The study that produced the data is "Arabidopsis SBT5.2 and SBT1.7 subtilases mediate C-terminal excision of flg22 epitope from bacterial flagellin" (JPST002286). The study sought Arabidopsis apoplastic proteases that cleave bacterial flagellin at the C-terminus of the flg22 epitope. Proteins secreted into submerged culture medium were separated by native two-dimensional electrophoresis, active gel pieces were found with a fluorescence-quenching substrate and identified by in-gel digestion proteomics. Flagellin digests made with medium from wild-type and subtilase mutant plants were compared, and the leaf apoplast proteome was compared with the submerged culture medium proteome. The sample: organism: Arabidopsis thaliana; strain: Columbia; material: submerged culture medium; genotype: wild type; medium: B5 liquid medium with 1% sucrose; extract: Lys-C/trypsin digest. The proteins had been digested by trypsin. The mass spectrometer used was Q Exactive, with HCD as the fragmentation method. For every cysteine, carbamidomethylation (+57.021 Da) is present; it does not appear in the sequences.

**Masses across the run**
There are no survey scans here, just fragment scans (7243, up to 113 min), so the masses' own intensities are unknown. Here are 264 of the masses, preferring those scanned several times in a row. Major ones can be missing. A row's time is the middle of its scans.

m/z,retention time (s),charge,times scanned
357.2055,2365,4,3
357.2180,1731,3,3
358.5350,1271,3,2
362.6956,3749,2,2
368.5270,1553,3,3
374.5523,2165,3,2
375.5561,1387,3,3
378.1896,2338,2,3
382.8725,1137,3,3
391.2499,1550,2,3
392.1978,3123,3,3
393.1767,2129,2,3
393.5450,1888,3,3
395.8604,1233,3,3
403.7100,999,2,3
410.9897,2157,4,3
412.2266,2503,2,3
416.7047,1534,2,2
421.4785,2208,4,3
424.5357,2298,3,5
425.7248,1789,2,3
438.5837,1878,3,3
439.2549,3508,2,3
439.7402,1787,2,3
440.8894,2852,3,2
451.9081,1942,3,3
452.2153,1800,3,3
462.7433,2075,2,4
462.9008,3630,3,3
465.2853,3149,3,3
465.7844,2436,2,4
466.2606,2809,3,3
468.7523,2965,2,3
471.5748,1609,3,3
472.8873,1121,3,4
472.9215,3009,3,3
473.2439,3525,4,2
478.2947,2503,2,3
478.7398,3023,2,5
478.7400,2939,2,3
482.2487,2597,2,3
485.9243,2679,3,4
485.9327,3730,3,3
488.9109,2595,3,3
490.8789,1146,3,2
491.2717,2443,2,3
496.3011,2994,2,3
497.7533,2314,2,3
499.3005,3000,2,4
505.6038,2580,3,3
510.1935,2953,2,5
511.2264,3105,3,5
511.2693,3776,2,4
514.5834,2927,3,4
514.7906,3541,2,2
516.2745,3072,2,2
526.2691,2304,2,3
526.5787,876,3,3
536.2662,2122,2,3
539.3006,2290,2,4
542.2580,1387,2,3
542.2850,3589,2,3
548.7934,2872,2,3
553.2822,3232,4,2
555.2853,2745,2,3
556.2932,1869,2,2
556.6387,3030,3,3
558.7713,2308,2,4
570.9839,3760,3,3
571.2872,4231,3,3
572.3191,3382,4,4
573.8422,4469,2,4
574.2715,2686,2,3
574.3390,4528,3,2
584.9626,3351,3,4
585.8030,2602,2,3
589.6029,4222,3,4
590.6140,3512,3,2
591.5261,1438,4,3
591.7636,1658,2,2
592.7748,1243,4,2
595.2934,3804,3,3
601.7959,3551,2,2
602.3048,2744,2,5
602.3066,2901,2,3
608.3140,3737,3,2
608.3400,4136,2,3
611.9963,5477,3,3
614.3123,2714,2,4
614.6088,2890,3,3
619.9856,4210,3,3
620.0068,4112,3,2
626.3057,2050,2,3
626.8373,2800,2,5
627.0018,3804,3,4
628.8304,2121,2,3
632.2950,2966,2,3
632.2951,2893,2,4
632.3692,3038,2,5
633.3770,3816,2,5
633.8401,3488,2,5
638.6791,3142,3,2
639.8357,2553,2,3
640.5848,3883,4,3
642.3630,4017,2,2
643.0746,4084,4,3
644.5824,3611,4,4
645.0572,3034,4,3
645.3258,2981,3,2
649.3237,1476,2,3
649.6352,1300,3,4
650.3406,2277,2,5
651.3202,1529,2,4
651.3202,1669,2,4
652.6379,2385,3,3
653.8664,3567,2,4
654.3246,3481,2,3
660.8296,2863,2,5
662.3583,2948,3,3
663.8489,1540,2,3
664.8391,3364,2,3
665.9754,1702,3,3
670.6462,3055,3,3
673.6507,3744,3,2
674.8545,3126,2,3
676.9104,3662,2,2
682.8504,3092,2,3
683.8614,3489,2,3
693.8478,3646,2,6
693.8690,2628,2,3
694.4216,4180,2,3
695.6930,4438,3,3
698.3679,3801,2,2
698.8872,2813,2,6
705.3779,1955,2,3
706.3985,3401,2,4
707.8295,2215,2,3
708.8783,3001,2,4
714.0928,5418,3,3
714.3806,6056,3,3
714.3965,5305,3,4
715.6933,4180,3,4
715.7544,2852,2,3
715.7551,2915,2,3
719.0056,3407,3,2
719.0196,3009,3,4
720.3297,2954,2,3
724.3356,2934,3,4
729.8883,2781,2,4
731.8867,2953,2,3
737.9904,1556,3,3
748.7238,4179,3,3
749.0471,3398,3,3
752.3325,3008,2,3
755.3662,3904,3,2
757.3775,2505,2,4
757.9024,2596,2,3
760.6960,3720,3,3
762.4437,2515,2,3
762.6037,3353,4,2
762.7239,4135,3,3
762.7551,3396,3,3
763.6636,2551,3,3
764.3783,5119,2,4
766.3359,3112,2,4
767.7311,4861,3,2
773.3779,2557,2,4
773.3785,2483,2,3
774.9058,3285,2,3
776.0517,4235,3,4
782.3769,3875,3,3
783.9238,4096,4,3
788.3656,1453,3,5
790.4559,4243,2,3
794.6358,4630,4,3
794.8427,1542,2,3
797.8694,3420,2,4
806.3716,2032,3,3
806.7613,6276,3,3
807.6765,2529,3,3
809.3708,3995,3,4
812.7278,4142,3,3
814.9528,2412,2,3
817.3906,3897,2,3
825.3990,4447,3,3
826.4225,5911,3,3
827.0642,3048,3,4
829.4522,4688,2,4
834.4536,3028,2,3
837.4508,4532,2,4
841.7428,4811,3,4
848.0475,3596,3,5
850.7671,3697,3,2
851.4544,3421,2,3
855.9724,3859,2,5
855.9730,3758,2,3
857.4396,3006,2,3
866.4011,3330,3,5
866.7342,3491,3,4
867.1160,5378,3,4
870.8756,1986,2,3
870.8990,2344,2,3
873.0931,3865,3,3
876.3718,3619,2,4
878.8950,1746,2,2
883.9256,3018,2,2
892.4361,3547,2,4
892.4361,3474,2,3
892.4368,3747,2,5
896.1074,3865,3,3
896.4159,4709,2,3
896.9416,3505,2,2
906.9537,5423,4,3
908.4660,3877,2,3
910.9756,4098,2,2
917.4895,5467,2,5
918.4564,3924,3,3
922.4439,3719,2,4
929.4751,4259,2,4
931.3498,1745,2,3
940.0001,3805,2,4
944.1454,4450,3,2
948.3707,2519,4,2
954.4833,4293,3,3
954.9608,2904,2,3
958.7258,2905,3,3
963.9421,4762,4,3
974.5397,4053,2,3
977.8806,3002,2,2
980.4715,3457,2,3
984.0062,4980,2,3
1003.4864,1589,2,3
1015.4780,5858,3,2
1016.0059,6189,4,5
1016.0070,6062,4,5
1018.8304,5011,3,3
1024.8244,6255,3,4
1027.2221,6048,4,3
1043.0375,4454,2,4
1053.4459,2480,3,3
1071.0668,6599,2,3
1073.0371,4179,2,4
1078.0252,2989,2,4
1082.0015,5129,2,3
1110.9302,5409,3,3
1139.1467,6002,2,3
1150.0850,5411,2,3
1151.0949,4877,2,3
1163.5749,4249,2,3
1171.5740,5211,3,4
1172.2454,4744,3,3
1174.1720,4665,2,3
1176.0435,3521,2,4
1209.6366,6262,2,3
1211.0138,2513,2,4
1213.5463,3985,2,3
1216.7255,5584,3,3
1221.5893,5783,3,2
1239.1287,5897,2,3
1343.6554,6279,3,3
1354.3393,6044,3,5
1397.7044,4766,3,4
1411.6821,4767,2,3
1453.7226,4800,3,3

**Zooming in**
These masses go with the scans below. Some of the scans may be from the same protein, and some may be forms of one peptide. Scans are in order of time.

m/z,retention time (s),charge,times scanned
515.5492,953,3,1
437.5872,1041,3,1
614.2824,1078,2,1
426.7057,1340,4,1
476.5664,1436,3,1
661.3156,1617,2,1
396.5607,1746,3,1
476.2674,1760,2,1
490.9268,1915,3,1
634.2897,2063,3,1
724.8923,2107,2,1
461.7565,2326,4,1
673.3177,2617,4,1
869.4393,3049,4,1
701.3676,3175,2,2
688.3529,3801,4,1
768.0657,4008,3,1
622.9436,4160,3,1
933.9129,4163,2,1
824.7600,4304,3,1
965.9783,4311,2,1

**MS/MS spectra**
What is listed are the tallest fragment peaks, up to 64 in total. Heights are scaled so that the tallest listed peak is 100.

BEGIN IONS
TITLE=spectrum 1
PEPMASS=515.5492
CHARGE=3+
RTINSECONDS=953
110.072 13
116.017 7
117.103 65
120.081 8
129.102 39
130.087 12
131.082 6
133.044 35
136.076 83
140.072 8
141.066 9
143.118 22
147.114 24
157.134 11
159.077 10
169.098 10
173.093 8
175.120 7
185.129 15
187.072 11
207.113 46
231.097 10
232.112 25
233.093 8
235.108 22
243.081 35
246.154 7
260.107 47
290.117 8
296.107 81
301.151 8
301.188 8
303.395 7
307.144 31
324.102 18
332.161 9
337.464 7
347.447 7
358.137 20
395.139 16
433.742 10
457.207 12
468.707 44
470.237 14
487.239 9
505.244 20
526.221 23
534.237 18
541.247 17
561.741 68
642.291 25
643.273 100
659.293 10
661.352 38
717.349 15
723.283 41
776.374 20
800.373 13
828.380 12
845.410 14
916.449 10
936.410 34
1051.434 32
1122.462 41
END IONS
Best candidate: VCYADCDRPTCK
Conf.: very high, 99%
Assigned peaks: 643.273 = y10++ | 136.076 = imm Y | 296.107 = CY-CO internal | 561.741 = y9++ | 260.107 = b2+ | 207.113 = YA-CO internal | 468.707 = y7++ | 1122.462 = y9+ | 723.283 = y11++ | 129.102 = y1-H2O+ | 661.352 = y5+ | 133.044 = imm C(cam) | 936.410 = y7+ | 1051.434 = y8+ | 307.144 = y2+ | 232.112 = a2+ | 147.114 = y1+ | 526.221 = y8++ | 235.108 = YA internal | 776.374 = y6+ | 505.244 = y4+ | 324.102 = CY internal | 395.139 = CYA internal | 470.237 = DRPT internal | 130.087 = y1-NH3+ | 187.072 = AD internal | 159.077 = AD-CO internal | 487.239 = y4-H2O+ | 290.117 = y2-NH3+

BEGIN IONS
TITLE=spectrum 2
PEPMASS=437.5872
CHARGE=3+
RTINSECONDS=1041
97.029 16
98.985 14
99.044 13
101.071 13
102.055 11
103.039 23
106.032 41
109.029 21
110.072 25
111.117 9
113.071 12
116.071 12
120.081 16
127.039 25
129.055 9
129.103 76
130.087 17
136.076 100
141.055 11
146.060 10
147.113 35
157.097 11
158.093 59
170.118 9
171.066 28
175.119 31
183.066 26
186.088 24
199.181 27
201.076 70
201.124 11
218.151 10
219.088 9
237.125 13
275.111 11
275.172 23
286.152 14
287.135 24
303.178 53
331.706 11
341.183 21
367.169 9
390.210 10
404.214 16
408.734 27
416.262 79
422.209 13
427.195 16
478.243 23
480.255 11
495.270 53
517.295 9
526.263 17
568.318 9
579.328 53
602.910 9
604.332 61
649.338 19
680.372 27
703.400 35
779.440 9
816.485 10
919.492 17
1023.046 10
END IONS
Best candidate: KTQHLVSLEGAK
Conf.: very high, 99%
Assigned peaks: 129.103 = y1-H2O+ | 604.332 = y6+ | 495.270 = b4+ | 703.400 = y7+ | 147.113 = y1+ | 110.072 = imm H | 275.172 = y3+ | 478.243 = b4-NH3+ | 341.183 = b3-NH3+ | 130.087 = y1-NH3+ | 404.214 = y4+ | 101.071 = imm Q | 102.055 = imm E | 480.255 = TQHL internal | 201.124 = y2-NH3+ | 218.151 = y2+ | 816.485 = y8+ | 517.295 = y5+

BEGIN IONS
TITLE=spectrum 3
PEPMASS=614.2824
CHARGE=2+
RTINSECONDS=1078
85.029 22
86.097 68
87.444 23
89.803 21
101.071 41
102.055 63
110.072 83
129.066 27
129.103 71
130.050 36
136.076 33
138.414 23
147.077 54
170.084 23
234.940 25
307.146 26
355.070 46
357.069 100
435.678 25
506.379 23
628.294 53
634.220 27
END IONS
Best candidate: none found

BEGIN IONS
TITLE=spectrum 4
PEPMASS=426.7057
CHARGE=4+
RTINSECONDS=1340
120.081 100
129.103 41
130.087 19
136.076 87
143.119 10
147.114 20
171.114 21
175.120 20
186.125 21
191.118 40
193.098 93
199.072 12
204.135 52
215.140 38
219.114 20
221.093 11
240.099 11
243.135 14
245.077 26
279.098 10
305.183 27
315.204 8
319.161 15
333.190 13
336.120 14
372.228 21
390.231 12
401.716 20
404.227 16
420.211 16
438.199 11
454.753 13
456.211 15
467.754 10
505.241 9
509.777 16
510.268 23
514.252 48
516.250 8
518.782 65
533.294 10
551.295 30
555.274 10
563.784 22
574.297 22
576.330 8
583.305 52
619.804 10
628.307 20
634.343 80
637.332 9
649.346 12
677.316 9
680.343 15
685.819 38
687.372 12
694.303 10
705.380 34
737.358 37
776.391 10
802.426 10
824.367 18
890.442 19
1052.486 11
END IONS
Best candidate: LGYDEVHNVRSDDGK
Conf.: very high, 99%
Assigned peaks: 136.076 = imm Y | 204.135 = y2+ | 514.252 = b9++ | 129.103 = y1-H2O+ | 685.819 = y12++ | 563.784 = y10++ | 171.114 = b2+ | 186.125 = y2-H2O+ | 147.114 = y1+ | 628.307 = y11++ | 130.087 = y1-NH3+ | 890.442 = y8+ | 319.161 = y3+ | 336.120 = GYD internal | 143.119 = a2+ | 776.391 = y7+ | 555.274 = y10-NH3++ | 505.241 = b9-H2O++ | 677.316 = b6+

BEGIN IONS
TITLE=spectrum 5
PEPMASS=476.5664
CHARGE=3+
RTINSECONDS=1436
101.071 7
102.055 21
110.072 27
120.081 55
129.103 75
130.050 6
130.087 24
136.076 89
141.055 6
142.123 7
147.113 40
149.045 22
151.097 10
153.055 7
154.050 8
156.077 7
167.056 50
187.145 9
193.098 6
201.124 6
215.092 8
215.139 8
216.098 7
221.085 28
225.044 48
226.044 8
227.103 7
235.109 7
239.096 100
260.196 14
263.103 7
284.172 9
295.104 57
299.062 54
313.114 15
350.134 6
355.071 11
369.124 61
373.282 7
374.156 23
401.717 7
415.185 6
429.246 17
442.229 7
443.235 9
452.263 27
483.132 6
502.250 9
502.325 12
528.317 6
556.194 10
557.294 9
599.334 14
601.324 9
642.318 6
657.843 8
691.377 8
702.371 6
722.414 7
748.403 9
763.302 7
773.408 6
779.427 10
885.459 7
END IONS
Best candidate: SM(+15.99)REEGGYEIIK
Conf.: very high, 99%
Assigned peaks: 136.076 = imm Y | 129.103 = y1-H2O+ | 147.113 = y1+ | 130.087 = y1-NH3+ | 374.156 = b3-NH3+ | 102.055 = imm E | 260.196 = y2+ | 502.325 = y4+ | 779.427 = y7+ | 187.145 = y3++ | 722.414 = y6+ | 373.282 = y3+ | 763.302 = b7+ | 350.134 = GYE internal

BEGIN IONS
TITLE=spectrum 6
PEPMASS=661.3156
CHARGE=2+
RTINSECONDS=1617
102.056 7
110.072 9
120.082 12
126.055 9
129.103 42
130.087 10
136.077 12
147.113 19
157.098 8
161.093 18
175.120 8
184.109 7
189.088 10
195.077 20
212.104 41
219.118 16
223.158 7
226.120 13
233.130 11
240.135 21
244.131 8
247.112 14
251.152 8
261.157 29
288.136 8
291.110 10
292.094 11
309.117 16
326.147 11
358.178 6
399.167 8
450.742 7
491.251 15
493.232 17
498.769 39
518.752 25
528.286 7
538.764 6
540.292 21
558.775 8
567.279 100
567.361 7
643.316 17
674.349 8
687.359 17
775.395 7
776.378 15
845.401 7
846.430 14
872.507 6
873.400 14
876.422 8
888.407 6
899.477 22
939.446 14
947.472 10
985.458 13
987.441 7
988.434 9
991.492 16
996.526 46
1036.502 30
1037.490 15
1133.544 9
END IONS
Best candidate: TSPPYGLDTENK
Conf.: very high, 99%
Assigned peaks: 567.279 = y10++ | 129.103 = y1-H2O+ | 1036.502 = y9+ | 261.157 = y2+ | 518.752 = y9++ | 147.113 = y1+ | 161.093 = a2+ | 776.378 = y7+ | 491.251 = y4+ | 939.446 = y8+ | 136.077 = imm Y | 189.088 = b2+ | 130.087 = y1-NH3+ | 1133.544 = y10+ | 244.131 = y2-NH3+ | 102.056 = imm E | 528.286 = PPYGL internal | 358.178 = PPY internal

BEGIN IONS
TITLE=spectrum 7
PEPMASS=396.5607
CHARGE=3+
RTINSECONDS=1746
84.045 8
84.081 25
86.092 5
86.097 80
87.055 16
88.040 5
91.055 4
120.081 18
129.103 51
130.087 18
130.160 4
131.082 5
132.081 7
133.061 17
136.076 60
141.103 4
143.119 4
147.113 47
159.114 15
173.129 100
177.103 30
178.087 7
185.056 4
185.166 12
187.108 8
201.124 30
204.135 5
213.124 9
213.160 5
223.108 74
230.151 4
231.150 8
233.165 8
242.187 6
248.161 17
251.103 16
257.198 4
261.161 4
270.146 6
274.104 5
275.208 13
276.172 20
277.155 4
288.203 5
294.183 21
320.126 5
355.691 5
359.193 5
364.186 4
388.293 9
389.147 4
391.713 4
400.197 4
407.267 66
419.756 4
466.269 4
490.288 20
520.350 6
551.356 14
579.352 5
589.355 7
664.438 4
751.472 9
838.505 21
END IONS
Best candidate: VSYSSIYLKK
Conf.: very high, 99%
Assigned peaks: 86.097 = imm L/I | 136.076 = imm Y | 129.103 = y1-H2O+ | 147.113 = y1+ | 84.081 = imm K-NH3 | 838.505 = y7+ | 130.087 = y1-NH3+ | 159.114 = a2+ | 551.356 = y4+ | 275.208 = y2+ | 751.472 = y6+ | 388.293 = y3+ | 187.108 = b2+ | 257.198 = y2-H2O+ | 419.756 = y7++ | 364.186 = SIY internal | 664.438 = y5+

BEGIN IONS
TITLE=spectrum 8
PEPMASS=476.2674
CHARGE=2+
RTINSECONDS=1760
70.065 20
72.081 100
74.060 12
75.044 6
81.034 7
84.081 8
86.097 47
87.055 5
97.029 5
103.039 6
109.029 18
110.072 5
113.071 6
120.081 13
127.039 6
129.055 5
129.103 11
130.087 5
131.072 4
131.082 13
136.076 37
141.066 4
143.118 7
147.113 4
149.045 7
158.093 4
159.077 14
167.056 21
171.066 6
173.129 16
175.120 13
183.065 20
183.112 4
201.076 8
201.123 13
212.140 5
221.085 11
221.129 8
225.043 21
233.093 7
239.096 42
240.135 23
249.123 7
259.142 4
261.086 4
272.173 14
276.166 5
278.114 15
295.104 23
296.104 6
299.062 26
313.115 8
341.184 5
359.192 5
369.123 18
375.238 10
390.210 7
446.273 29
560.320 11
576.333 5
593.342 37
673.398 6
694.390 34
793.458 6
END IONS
Best candidate: GTVTFAVTR
Conf.: very high, 99%
Assigned peaks: 72.081 = imm V | 593.342 = y5+ | 694.390 = y6+ | 446.273 = y4+ | 240.135 = b3-H2O+ | 159.077 = b2+ | 131.082 = a2+ | 120.081 = imm F | 175.120 = y1+ | 74.060 = imm T | 375.238 = y3+ | 793.458 = y7+ | 359.192 = b4+ | 276.166 = y2+ | 341.184 = b4-H2O+ | 259.142 = y2-NH3+ | 158.093 = y1-NH3+ | 141.066 = b2-H2O+

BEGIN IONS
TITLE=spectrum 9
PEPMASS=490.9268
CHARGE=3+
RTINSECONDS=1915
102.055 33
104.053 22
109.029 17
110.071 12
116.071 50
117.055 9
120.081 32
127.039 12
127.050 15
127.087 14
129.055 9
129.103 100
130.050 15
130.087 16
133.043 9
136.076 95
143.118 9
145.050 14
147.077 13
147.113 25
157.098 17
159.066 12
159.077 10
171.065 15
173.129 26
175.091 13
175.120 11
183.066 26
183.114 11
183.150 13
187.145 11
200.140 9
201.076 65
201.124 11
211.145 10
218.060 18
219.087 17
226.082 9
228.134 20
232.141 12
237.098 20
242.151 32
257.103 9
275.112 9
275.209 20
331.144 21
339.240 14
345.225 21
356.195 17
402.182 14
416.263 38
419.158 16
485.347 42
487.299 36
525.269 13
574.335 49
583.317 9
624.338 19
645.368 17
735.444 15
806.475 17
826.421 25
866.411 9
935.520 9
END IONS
Best candidate: unidentified

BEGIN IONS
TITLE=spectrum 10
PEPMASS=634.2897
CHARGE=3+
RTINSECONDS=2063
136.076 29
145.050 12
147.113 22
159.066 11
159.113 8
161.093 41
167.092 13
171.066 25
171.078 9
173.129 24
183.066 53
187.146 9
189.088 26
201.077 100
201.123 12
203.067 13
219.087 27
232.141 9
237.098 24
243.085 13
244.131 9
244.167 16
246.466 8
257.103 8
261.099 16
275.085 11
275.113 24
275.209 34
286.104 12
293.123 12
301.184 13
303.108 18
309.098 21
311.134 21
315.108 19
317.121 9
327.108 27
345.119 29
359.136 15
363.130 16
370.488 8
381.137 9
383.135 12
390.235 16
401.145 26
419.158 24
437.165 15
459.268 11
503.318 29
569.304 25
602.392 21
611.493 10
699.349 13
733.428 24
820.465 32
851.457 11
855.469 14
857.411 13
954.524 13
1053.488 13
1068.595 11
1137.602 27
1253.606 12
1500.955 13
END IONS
Best candidate: TSDSNGSDGPYSMVLDKK
Conf.: very high, 99%
Assigned peaks: 161.093 = a2+ | 275.209 = y2+ | 820.465 = y7+ | 503.318 = y4+ | 136.076 = imm Y | 1137.602 = y10+ | 189.088 = b2+ | 569.304 = y10++ | 733.428 = y6+ | 147.113 = y1+ | 602.392 = y5+ | 390.235 = y3+ | 286.104 = b3-H2O+ | 171.078 = b2-H2O+

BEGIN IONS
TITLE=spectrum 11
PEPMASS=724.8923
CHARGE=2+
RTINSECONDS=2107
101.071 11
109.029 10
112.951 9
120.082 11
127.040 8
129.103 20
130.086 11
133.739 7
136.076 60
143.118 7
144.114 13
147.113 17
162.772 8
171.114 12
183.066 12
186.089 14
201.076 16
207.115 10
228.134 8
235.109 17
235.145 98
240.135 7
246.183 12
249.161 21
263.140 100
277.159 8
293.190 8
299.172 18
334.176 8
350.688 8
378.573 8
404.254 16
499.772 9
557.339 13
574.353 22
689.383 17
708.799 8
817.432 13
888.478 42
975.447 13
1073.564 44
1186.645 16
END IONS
Best candidate: VYIGQAQDGISAVK
Conf.: very high, 99%
Assigned peaks: 263.140 = b2+ | 235.145 = a2+ | 136.076 = imm Y | 1073.564 = y11+ | 888.478 = y9+ | 574.353 = y6+ | 129.103 = y1-H2O+ | 299.172 = IGQ internal | 147.113 = y1+ | 689.383 = y7+ | 1186.645 = y12+ | 404.254 = y4+ | 186.089 = GQ internal | 817.432 = y8+ | 557.339 = y6-NH3+ | 246.183 = y2+ | 171.114 = IG internal | 101.071 = imm Q | 130.086 = y1-NH3+ | 499.772 = y10-H2O++ | 334.176 = YIG internal | 143.118 = IG-CO internal

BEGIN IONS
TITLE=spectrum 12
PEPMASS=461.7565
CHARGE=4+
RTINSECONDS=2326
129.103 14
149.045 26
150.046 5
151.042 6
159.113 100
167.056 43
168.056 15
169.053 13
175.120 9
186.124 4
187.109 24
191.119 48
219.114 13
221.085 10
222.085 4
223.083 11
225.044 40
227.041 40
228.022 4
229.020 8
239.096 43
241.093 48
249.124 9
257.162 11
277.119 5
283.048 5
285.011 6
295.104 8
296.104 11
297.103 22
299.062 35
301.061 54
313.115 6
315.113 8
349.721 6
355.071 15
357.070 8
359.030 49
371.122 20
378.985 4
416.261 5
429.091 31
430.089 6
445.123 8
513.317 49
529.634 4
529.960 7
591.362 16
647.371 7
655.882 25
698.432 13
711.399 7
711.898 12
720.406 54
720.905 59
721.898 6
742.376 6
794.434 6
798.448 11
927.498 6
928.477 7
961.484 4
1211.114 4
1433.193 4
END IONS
Best candidate: SVAFEEIRVDGKPQLR
Conf.: very high, 99%
Assigned peaks: 159.113 = a2+ | 720.905 = y12++ iso1 | 720.406 = y12++ | 513.317 = y4+ | 655.882 = y11++ | 187.109 = b2+ | 591.362 = y10++ | 698.432 = y6+ | 711.898 = y12-NH3++ | 257.162 = y4++ | 175.120 = y1+ | 711.399 = y12-H2O++ | 647.371 = y11-NH3++ | 349.721 = y6++ | 416.261 = y3+ | 529.634 = y13+++

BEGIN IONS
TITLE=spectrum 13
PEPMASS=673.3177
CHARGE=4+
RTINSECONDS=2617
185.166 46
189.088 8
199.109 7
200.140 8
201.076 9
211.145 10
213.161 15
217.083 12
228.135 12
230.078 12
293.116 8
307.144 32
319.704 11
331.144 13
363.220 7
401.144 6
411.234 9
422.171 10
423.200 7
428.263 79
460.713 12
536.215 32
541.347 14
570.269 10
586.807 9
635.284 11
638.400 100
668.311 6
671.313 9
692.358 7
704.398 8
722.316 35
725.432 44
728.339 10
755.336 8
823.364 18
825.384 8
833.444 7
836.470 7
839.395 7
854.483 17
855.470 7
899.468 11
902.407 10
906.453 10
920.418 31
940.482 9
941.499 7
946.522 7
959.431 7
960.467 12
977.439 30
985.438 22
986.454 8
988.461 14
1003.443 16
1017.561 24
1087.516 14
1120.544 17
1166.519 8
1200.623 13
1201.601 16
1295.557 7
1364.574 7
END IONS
Best candidate: IVGVEHFTGPYVNDGQGPTSVNDCK
Conf.: high, 90%
Assigned peaks: 185.166 = a2+ | 722.316 = y6+ | 307.144 = y2+ | 536.215 = y4+ | 920.418 = y8+ | 977.439 = y9+ | 823.364 = y7+ | 213.161 = b2+ | 460.713 = y8++ | 635.284 = y5+ | 902.407 = y8-H2O+ | 422.171 = y3+ | 423.200 = GVEH internal | 959.431 = y9-H2O+
Likely co-fragmented peptide: SESINHSFTYESPLPVGR (3+), giving 217.083 = b2+ | 428.263 = y4+ | 541.347 = y5+ | 638.400 = y6+ | 725.432 = y7+ | 755.336 = b7+ | 1166.519 = b10+ | 1295.557 = b11+

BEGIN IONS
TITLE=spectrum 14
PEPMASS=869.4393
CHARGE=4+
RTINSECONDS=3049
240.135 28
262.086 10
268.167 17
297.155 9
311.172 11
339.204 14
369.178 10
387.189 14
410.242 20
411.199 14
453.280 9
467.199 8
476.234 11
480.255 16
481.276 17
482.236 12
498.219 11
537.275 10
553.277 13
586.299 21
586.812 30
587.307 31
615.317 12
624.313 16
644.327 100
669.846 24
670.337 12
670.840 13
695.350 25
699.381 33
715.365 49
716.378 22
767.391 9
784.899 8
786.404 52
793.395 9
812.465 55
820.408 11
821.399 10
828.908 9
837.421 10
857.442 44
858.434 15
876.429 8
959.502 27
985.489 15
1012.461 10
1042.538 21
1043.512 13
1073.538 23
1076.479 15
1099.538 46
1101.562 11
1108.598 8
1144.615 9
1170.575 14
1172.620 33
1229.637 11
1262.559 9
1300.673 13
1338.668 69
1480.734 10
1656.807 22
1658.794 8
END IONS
Best candidate: RNVTDLIM(+15.99)NVGAGGGGGAPVAAAAPAAGGGAAAAPAAEEK
Conf.: very high, 99%
Assigned peaks: 644.327 = y6+ | 1338.668 = y16+ | 812.465 = b7+ | 786.404 = y8+ | 715.365 = y7+ | 1099.538 = y13+ | 857.442 = y9+ | 699.381 = b6+ | 1172.620 = b10+ | 586.812 = b10++ | 240.135 = AAP internal | 959.502 = b8+ | 669.846 = y16++ | 1073.538 = b9+ | 1656.807 = b18+ | 586.299 = b5+ | 410.242 = PVAAA internal | 481.276 = PVAAAA internal | 268.167 = APV internal | 480.255 = b8++ | 985.489 = y11+ | 387.189 = y3-H2O+ | 339.204 = APVA internal | 1170.575 = y14+ | 411.199 = PAAGGG internal | 670.840 = b13-NH3++ | 1300.673 = b12+ | 615.317 = b11++ | 670.337 = b13-H2O++ | 476.234 = y4+ | 1229.637 = b11+ | 498.219 = PAAEE internal | 311.172 = AAAP internal | 820.408 = b18-NH3++ | 262.086 = M(+15.99)N internal | 369.178 = PAAE internal | 537.275 = b9++ | 1480.734 = y18+ | 793.395 = b17++ | 1144.615 = a10+ | 828.908 = b18++ | 767.391 = y19-H2O++ | 297.155 = PAAG internal

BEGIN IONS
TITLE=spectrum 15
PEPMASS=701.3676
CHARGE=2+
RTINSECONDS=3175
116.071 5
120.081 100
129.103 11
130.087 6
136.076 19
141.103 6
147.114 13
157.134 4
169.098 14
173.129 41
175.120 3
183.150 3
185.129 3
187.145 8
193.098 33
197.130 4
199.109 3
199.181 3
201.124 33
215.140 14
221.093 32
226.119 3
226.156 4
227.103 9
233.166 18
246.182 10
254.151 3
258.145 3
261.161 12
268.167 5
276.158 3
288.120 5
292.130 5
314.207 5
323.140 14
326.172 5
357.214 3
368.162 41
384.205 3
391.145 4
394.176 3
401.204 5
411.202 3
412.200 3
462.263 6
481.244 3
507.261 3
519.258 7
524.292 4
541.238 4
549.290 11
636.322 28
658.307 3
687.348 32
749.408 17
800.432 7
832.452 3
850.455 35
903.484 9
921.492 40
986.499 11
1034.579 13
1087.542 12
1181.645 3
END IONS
Best candidate: GYFLATLSSSEVK
Conf.: very high, 99%
Assigned peaks: 120.081 = imm F | 368.162 = b3+ | 173.129 = LS-CO internal | 921.492 = y9+ | 850.455 = y8+ | 201.124 = LS internal | 193.098 = a2+ | 221.093 = b2+ | 636.322 = y6+ | 136.076 = imm Y | 233.166 = FL-CO internal | 749.408 = y7+ | 215.140 = TL internal | 1034.579 = y10+ | 147.114 = y1+ | 261.161 = FL internal | 549.290 = y5+ | 129.103 = y1-H2O+ | 246.182 = y2+ | 903.484 = y9-H2O+ | 187.145 = TL-CO internal | 130.087 = y1-NH3+ | 197.130 = TL-H2O internal | 391.145 = SSSE internal | 157.134 = LA-CO internal | 481.244 = b4+ | 1181.645 = y11+ | 357.214 = y3-H2O+ | 185.129 = LA internal | 832.452 = y8-H2O+

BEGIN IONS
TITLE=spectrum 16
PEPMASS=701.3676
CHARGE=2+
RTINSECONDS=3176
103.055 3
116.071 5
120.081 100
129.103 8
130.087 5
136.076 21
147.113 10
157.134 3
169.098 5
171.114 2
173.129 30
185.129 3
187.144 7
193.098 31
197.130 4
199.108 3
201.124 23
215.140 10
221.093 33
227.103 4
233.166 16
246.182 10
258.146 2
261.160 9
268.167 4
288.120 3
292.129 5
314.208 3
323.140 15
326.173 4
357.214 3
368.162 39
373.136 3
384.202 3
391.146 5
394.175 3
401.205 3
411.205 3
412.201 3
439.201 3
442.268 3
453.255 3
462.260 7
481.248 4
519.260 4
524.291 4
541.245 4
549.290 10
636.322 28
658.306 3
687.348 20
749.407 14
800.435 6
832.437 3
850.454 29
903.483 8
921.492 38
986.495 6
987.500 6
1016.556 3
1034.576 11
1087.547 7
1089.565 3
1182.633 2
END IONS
Same precursor as scan 15 and at about the same time. The peaks in common include that scan's y1+, y2+, y5+, y6+, y7+, y8+, y9+ and y10+.
Best candidate: GYFLATLSSSEVK
Conf.: very high, 99%
Assigned peaks: 120.081 = imm F | 368.162 = b3+ | 921.492 = y9+ | 221.093 = b2+ | 193.098 = a2+ | 173.129 = LS-CO internal | 850.454 = y8+ | 636.322 = y6+ | 201.124 = LS internal | 136.076 = imm Y | 233.166 = FL-CO internal | 749.407 = y7+ | 1034.576 = y10+ | 246.182 = y2+ | 147.113 = y1+ | 549.290 = y5+ | 215.140 = TL internal | 261.160 = FL internal | 129.103 = y1-H2O+ | 903.483 = y9-H2O+ | 187.144 = TL-CO internal | 462.260 = y4+ | 130.087 = y1-NH3+ | 391.146 = SSSE internal | 197.130 = TL-H2O internal | 481.248 = b4+ | 832.437 = y8-H2O+ | 357.214 = y3-H2O+ | 453.255 = a4+ | 185.129 = LA internal | 157.134 = LA-CO internal

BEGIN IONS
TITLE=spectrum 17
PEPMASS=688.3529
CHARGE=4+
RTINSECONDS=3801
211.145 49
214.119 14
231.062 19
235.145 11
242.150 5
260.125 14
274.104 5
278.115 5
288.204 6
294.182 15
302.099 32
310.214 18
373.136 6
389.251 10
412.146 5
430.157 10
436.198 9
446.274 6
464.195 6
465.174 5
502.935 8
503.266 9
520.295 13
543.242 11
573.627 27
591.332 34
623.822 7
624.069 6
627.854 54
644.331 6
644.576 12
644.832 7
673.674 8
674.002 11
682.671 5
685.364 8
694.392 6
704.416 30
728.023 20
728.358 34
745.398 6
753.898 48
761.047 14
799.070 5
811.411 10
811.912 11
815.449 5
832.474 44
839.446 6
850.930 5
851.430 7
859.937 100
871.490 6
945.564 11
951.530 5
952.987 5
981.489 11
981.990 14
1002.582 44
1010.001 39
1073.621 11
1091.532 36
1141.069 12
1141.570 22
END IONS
Best candidate: TGTPLVYGGWPDHDFRGTVTFAVTR
Conf.: high, 90%
Assigned peaks: 859.937 = y15++ | 627.854 = y11++ | 211.145 = PL internal | 753.898 = y13++ | 1010.001 = y18++ | 1091.532 = y19++ | 728.358 = y19+++ iso1 | 573.627 = y15+++ | 1141.570 = y20++ iso1 | 728.023 = y19+++ | 310.214 = PLV internal | 260.125 = b3+ | 761.047 = y20+++ | 981.990 = y17++ iso1 | 1141.069 = y20++ | 811.912 = y14++ iso1 | 981.489 = y17++ | 811.411 = y14++ | 503.266 = y13+++ iso1 | 502.935 = y13+++ | 685.364 = y12++ | 673.674 = y18+++ | 851.430 = y15-NH3++ | 446.274 = y4+ | 694.392 = y6+ | 464.195 = YGGW internal | 952.987 = y16++ | 951.530 = y9+ | 465.174 = PDHD internal | 278.115 = YGG internal | 850.930 = y15-H2O++

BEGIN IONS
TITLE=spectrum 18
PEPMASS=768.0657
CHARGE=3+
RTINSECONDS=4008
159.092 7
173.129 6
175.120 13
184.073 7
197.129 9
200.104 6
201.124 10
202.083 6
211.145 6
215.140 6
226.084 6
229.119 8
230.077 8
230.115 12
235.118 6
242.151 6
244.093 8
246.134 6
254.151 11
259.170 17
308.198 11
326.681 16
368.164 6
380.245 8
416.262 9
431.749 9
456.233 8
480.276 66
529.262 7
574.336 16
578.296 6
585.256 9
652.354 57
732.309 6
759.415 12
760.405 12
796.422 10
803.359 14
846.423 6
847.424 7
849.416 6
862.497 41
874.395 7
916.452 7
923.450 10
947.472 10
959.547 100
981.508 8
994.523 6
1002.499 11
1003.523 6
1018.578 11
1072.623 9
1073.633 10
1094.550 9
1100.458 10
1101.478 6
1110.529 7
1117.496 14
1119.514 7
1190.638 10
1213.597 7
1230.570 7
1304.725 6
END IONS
Best candidate: LGFYYTENEILPPLPVGSHR
Conf.: high, 90%
Assigned peaks: 959.547 = y9+ | 480.276 = y9++ | 652.354 = y6+ | 862.497 = y8+ | 326.681 = y6++ | 1117.496 = b9+ | 175.120 = y1+ | 254.151 = PVG internal | 308.198 = LPP internal | 1073.633 = y10+ iso1 | 1100.458 = b9-NH3+ | 197.129 = PV internal | 1072.623 = y10+ | 431.749 = y8++ | 244.093 = EN internal | 456.233 = y4+ | 874.395 = b7+ | 1230.570 = b10+ | 211.145 = LP internal | 226.084 = EN-H2O internal | 368.164 = GFY internal

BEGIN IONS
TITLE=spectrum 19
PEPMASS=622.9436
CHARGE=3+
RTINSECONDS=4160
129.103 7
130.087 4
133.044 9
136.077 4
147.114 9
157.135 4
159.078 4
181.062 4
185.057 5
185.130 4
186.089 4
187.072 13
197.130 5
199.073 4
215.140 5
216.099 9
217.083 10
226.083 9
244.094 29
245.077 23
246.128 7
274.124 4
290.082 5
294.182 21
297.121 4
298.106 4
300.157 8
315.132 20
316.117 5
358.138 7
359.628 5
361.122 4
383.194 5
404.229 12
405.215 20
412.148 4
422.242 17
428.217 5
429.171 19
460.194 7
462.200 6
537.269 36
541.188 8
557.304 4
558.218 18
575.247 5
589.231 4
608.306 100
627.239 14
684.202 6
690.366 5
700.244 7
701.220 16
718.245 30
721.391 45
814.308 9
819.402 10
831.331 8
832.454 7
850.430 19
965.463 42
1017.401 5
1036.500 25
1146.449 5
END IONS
Best candidate: NENAECLADEIADQFK
Conf.: very high, 99%
Assigned peaks: 608.306 = y5+ | 721.391 = y6+ | 965.463 = y8+ | 537.269 = y4+ | 718.245 = b6+ | 244.094 = b2+ | 1036.500 = y9+ | 245.077 = DE internal | 294.182 = y2+ | 405.215 = y3-NH3+ | 315.132 = ENA internal | 429.171 = b4+ | 850.430 = y7+ | 558.218 = b5+ | 422.242 = y3+ | 701.220 = b6-NH3+ | 187.072 = AD internal | 404.229 = y3-H2O+ | 217.083 = DE-CO internal | 133.044 = imm C(cam) | 814.308 = b7-NH3+ | 216.099 = a2+ | 147.114 = y1+ | 226.083 = b2-H2O+ | 831.331 = b7+ | 300.157 = LAD internal | 541.188 = b5-NH3+ | 358.138 = b3+ | 246.128 = CL-CO internal | 700.244 = b6-H2O+ | 129.103 = y1-H2O+ | 462.200 = ADQF internal | 316.117 = ADE internal | 290.082 = EC internal | 428.217 = IADQ internal | 1017.401 = b9+ | 1146.449 = b10+ | 185.130 = LA internal | 361.122 = AEC internal | 130.087 = y1-NH3+ | 297.121 = ENA-H2O internal | 157.135 = LA-CO internal | 412.148 = b4-NH3+ | 274.124 = CL internal | 186.089 = NA internal | 159.078 = AD-CO internal | 298.106 = ADE-H2O internal

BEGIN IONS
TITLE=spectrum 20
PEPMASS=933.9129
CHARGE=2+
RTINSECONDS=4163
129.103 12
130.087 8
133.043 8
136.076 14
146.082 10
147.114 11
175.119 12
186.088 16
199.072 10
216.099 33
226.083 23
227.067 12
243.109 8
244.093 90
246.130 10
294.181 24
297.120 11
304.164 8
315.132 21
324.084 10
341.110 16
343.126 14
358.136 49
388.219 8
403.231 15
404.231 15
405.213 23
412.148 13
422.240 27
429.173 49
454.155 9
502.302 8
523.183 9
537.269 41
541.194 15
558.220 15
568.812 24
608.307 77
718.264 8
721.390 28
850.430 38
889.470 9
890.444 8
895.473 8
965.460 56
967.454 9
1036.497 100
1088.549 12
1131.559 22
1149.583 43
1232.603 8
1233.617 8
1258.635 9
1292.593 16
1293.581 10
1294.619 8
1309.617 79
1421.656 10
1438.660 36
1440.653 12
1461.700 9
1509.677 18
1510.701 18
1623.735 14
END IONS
Same neutral mass as scan 19, in a different charge state and at about the same time. The peaks in common include that scan's y2+, y3+, y4+, y5+, y6+, y7+, y8+ and y9+.
Best candidate: NENAECLADEIADQFK
Conf.: very high, 99%
Assigned peaks: 1036.497 = y9+ | 244.093 = b2+ | 1309.617 = y11+ | 608.307 = y5+ | 965.460 = y8+ | 358.136 = b3+ | 429.173 = b4+ | 1149.583 = y10+ | 537.269 = y4+ | 850.430 = y7+ | 1438.660 = y12+ | 216.099 = a2+ | 721.390 = y6+ | 422.240 = y3+ | 294.181 = y2+ | 405.213 = y3-NH3+ | 226.083 = b2-H2O+ | 1131.559 = y10-H2O+ | 315.132 = ENA internal | 1509.677 = y13+ | 186.088 = NA internal | 341.110 = b3-NH3+ | 1292.593 = y11-NH3+ | 404.231 = y3-H2O+ | 558.220 = b5+ | 541.194 = b5-NH3+ | 1623.735 = y14+ | 412.148 = b4-NH3+ | 227.067 = b2-NH3+ | 129.103 = y1-H2O+ | 147.114 = y1+ | 297.120 = ENA-H2O internal | 133.043 = imm C(cam) | 130.087 = y1-NH3+

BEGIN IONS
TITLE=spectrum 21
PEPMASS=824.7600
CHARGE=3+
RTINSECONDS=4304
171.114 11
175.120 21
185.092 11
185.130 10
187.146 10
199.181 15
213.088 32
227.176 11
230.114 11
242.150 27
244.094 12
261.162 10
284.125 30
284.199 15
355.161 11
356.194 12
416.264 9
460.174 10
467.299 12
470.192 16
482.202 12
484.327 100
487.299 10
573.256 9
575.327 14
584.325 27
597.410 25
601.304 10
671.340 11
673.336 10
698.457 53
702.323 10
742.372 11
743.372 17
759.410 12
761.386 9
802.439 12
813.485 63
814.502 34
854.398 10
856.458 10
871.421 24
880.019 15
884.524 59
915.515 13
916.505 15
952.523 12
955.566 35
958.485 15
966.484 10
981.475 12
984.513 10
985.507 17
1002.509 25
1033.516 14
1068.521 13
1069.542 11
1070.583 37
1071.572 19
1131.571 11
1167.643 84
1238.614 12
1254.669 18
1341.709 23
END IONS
Best candidate: GLIQSDQELFSSPDAADTLPLVR
Conf.: very high, 99%
Assigned peaks: 484.327 = y4+ | 1167.643 = y11+ | 813.485 = y7+ | 884.524 = y8+ | 698.457 = y6+ | 1070.583 = y10+ | 955.566 = y9+ | 213.088 = PD internal | 284.125 = PDA internal | 584.325 = y11++ | 242.150 = IQ internal | 597.410 = y5+ | 871.421 = b8+ | 1341.709 = y13+ | 175.120 = y1+ | 1254.669 = y12+ | 470.192 = PDAAD internal | 199.181 = LI-CO internal | 284.199 = b3+ | 575.327 = y11-H2O++ | 467.299 = y4-NH3+ | 244.094 = DQ internal | 171.114 = b2+ | 1131.571 = b10+ | 185.092 = SP internal | 355.161 = PDAA internal | 227.176 = LI internal | 742.372 = b7+ | 261.162 = LF internal | 854.398 = b8-NH3+ | 966.484 = b9-H2O+ | 984.513 = b9+

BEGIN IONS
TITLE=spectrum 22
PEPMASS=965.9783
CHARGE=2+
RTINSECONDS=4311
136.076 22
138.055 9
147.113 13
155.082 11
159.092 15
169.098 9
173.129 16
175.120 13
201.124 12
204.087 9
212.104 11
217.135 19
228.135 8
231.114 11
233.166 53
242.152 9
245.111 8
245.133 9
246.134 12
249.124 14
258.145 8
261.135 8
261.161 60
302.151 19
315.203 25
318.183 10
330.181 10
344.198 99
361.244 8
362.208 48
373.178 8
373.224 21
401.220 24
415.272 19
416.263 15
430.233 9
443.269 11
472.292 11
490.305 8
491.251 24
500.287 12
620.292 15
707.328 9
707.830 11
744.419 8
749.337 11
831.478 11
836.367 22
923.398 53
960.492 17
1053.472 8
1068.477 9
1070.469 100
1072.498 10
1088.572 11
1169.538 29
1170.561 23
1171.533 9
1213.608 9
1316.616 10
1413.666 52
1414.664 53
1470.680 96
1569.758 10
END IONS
Best candidate: LFTVGPFVFSSEETQDK
Conf.: very high, 99%
Assigned peaks: 1070.469 = y9+ | 344.198 = b3-H2O+ | 1470.680 = y13+ | 261.161 = b2+ | 923.398 = y8+ | 1414.664 = y12+ iso1 | 233.166 = a2+ | 1413.666 = y12+ | 362.208 = b3+ | 1169.538 = y10+ | 401.220 = VGPF internal | 491.251 = y4+ | 836.367 = y7+ | 302.151 = GPF internal | 173.129 = TV-CO internal | 620.292 = y5+ | 249.124 = FT internal | 147.113 = y1+ | 201.124 = TV internal | 500.287 = b5-H2O+ | 231.114 = FT-H2O internal | 155.082 = GP internal | 443.269 = b4-H2O+ | 707.830 = y12++ iso1 | 749.337 = y6+ | 1569.758 = y14+ | 1316.616 = y11+ | 707.328 = y12++ | 245.111 = y2-NH3+ | 373.178 = y3-NH3+ | 258.145 = TVG internal | 744.419 = b7-H2O+

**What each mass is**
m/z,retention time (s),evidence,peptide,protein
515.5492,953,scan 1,VCYADCDRPTCK,MDK4.20
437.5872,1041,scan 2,KTQHLVSLEGAK,At5g19440 (Q29Q34)
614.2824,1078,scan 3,unlabelled,-
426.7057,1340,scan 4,LGYDEVHNVRSDDGK,oprF
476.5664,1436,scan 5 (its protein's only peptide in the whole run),SM(+15.99)REEGGYEIIK,GLN1-1 (or a close relative) (rests on one peptide)
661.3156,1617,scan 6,TSPPYGLDTENK,JAL32
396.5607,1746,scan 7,VSYSSIYLKK,LTP10
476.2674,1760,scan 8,GTVTFAVTR,At1g78830 (or a close relative)
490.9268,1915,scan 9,unlabelled,-
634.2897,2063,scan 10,TSDSNGSDGPYSMVLDKK,At1g78830
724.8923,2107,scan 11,VYIGQAQDGISAVK,JAL32
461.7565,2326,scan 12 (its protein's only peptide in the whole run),SVAFEEIRVDGKPQLR,Glutaredoxin (Q87UH2) (rests on one peptide)
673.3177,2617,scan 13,IVGVEHFTGPYVNDGQGPTSVNDCK,At1g78830 (or a close relative)
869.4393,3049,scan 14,RNVTDLIM(+15.99)NVGAGGGGGAPVAAAAPAAGGGAAAAPAAEEK,RPP1A
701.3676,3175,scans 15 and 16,GYFLATLSSSEVK,Pollen Ole e 1 allergen and extensin family protein (A0A5S9X8L7)
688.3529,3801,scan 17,TGTPLVYGGWPDHDFRGTVTFAVTR,At1g78830
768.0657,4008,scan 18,LGFYYTENEILPPLPVGSHR,XK2
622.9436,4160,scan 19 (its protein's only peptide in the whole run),NENAECLADEIADQFK,At3g06035 (rests on one peptide)
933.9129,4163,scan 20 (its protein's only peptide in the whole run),NENAECLADEIADQFK,At3g06035 (rests on one peptide)
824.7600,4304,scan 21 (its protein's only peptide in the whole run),GLIQSDQELFSSPDAADTLPLVR,PER38 (rests on one peptide)
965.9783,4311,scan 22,LFTVGPFVFSSEETQDK,Pollen Ole e 1 allergen and extensin family protein (A0A5S9X8L7)

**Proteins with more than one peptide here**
- Scans 6 and 11: 2 peptides of Jacalin-related lectin 32 (JAL32, O04312, Arabidopsis thaliana). These scans cover residues 104-115 and 179-192 of its 300 residues.
- Scans 8, 10, 13 and 17: 4 peptides of EP1-like glycoprotein 2 (At1g78830, Q9ZVA2, Arabidopsis thaliana). These scans cover residues 187-204, 213-237 and 387-411 of its 455 residues. 2 of the peptides could also come from a close relative.
- Scans 15, 16 and 22: 2 peptides of Pollen Ole e 1 allergen and extensin family protein (C24_LOCUS11121, A0A5S9X8L7, Arabidopsis thaliana). These scans cover residues 87-99 and 151-167 of its 173 residues.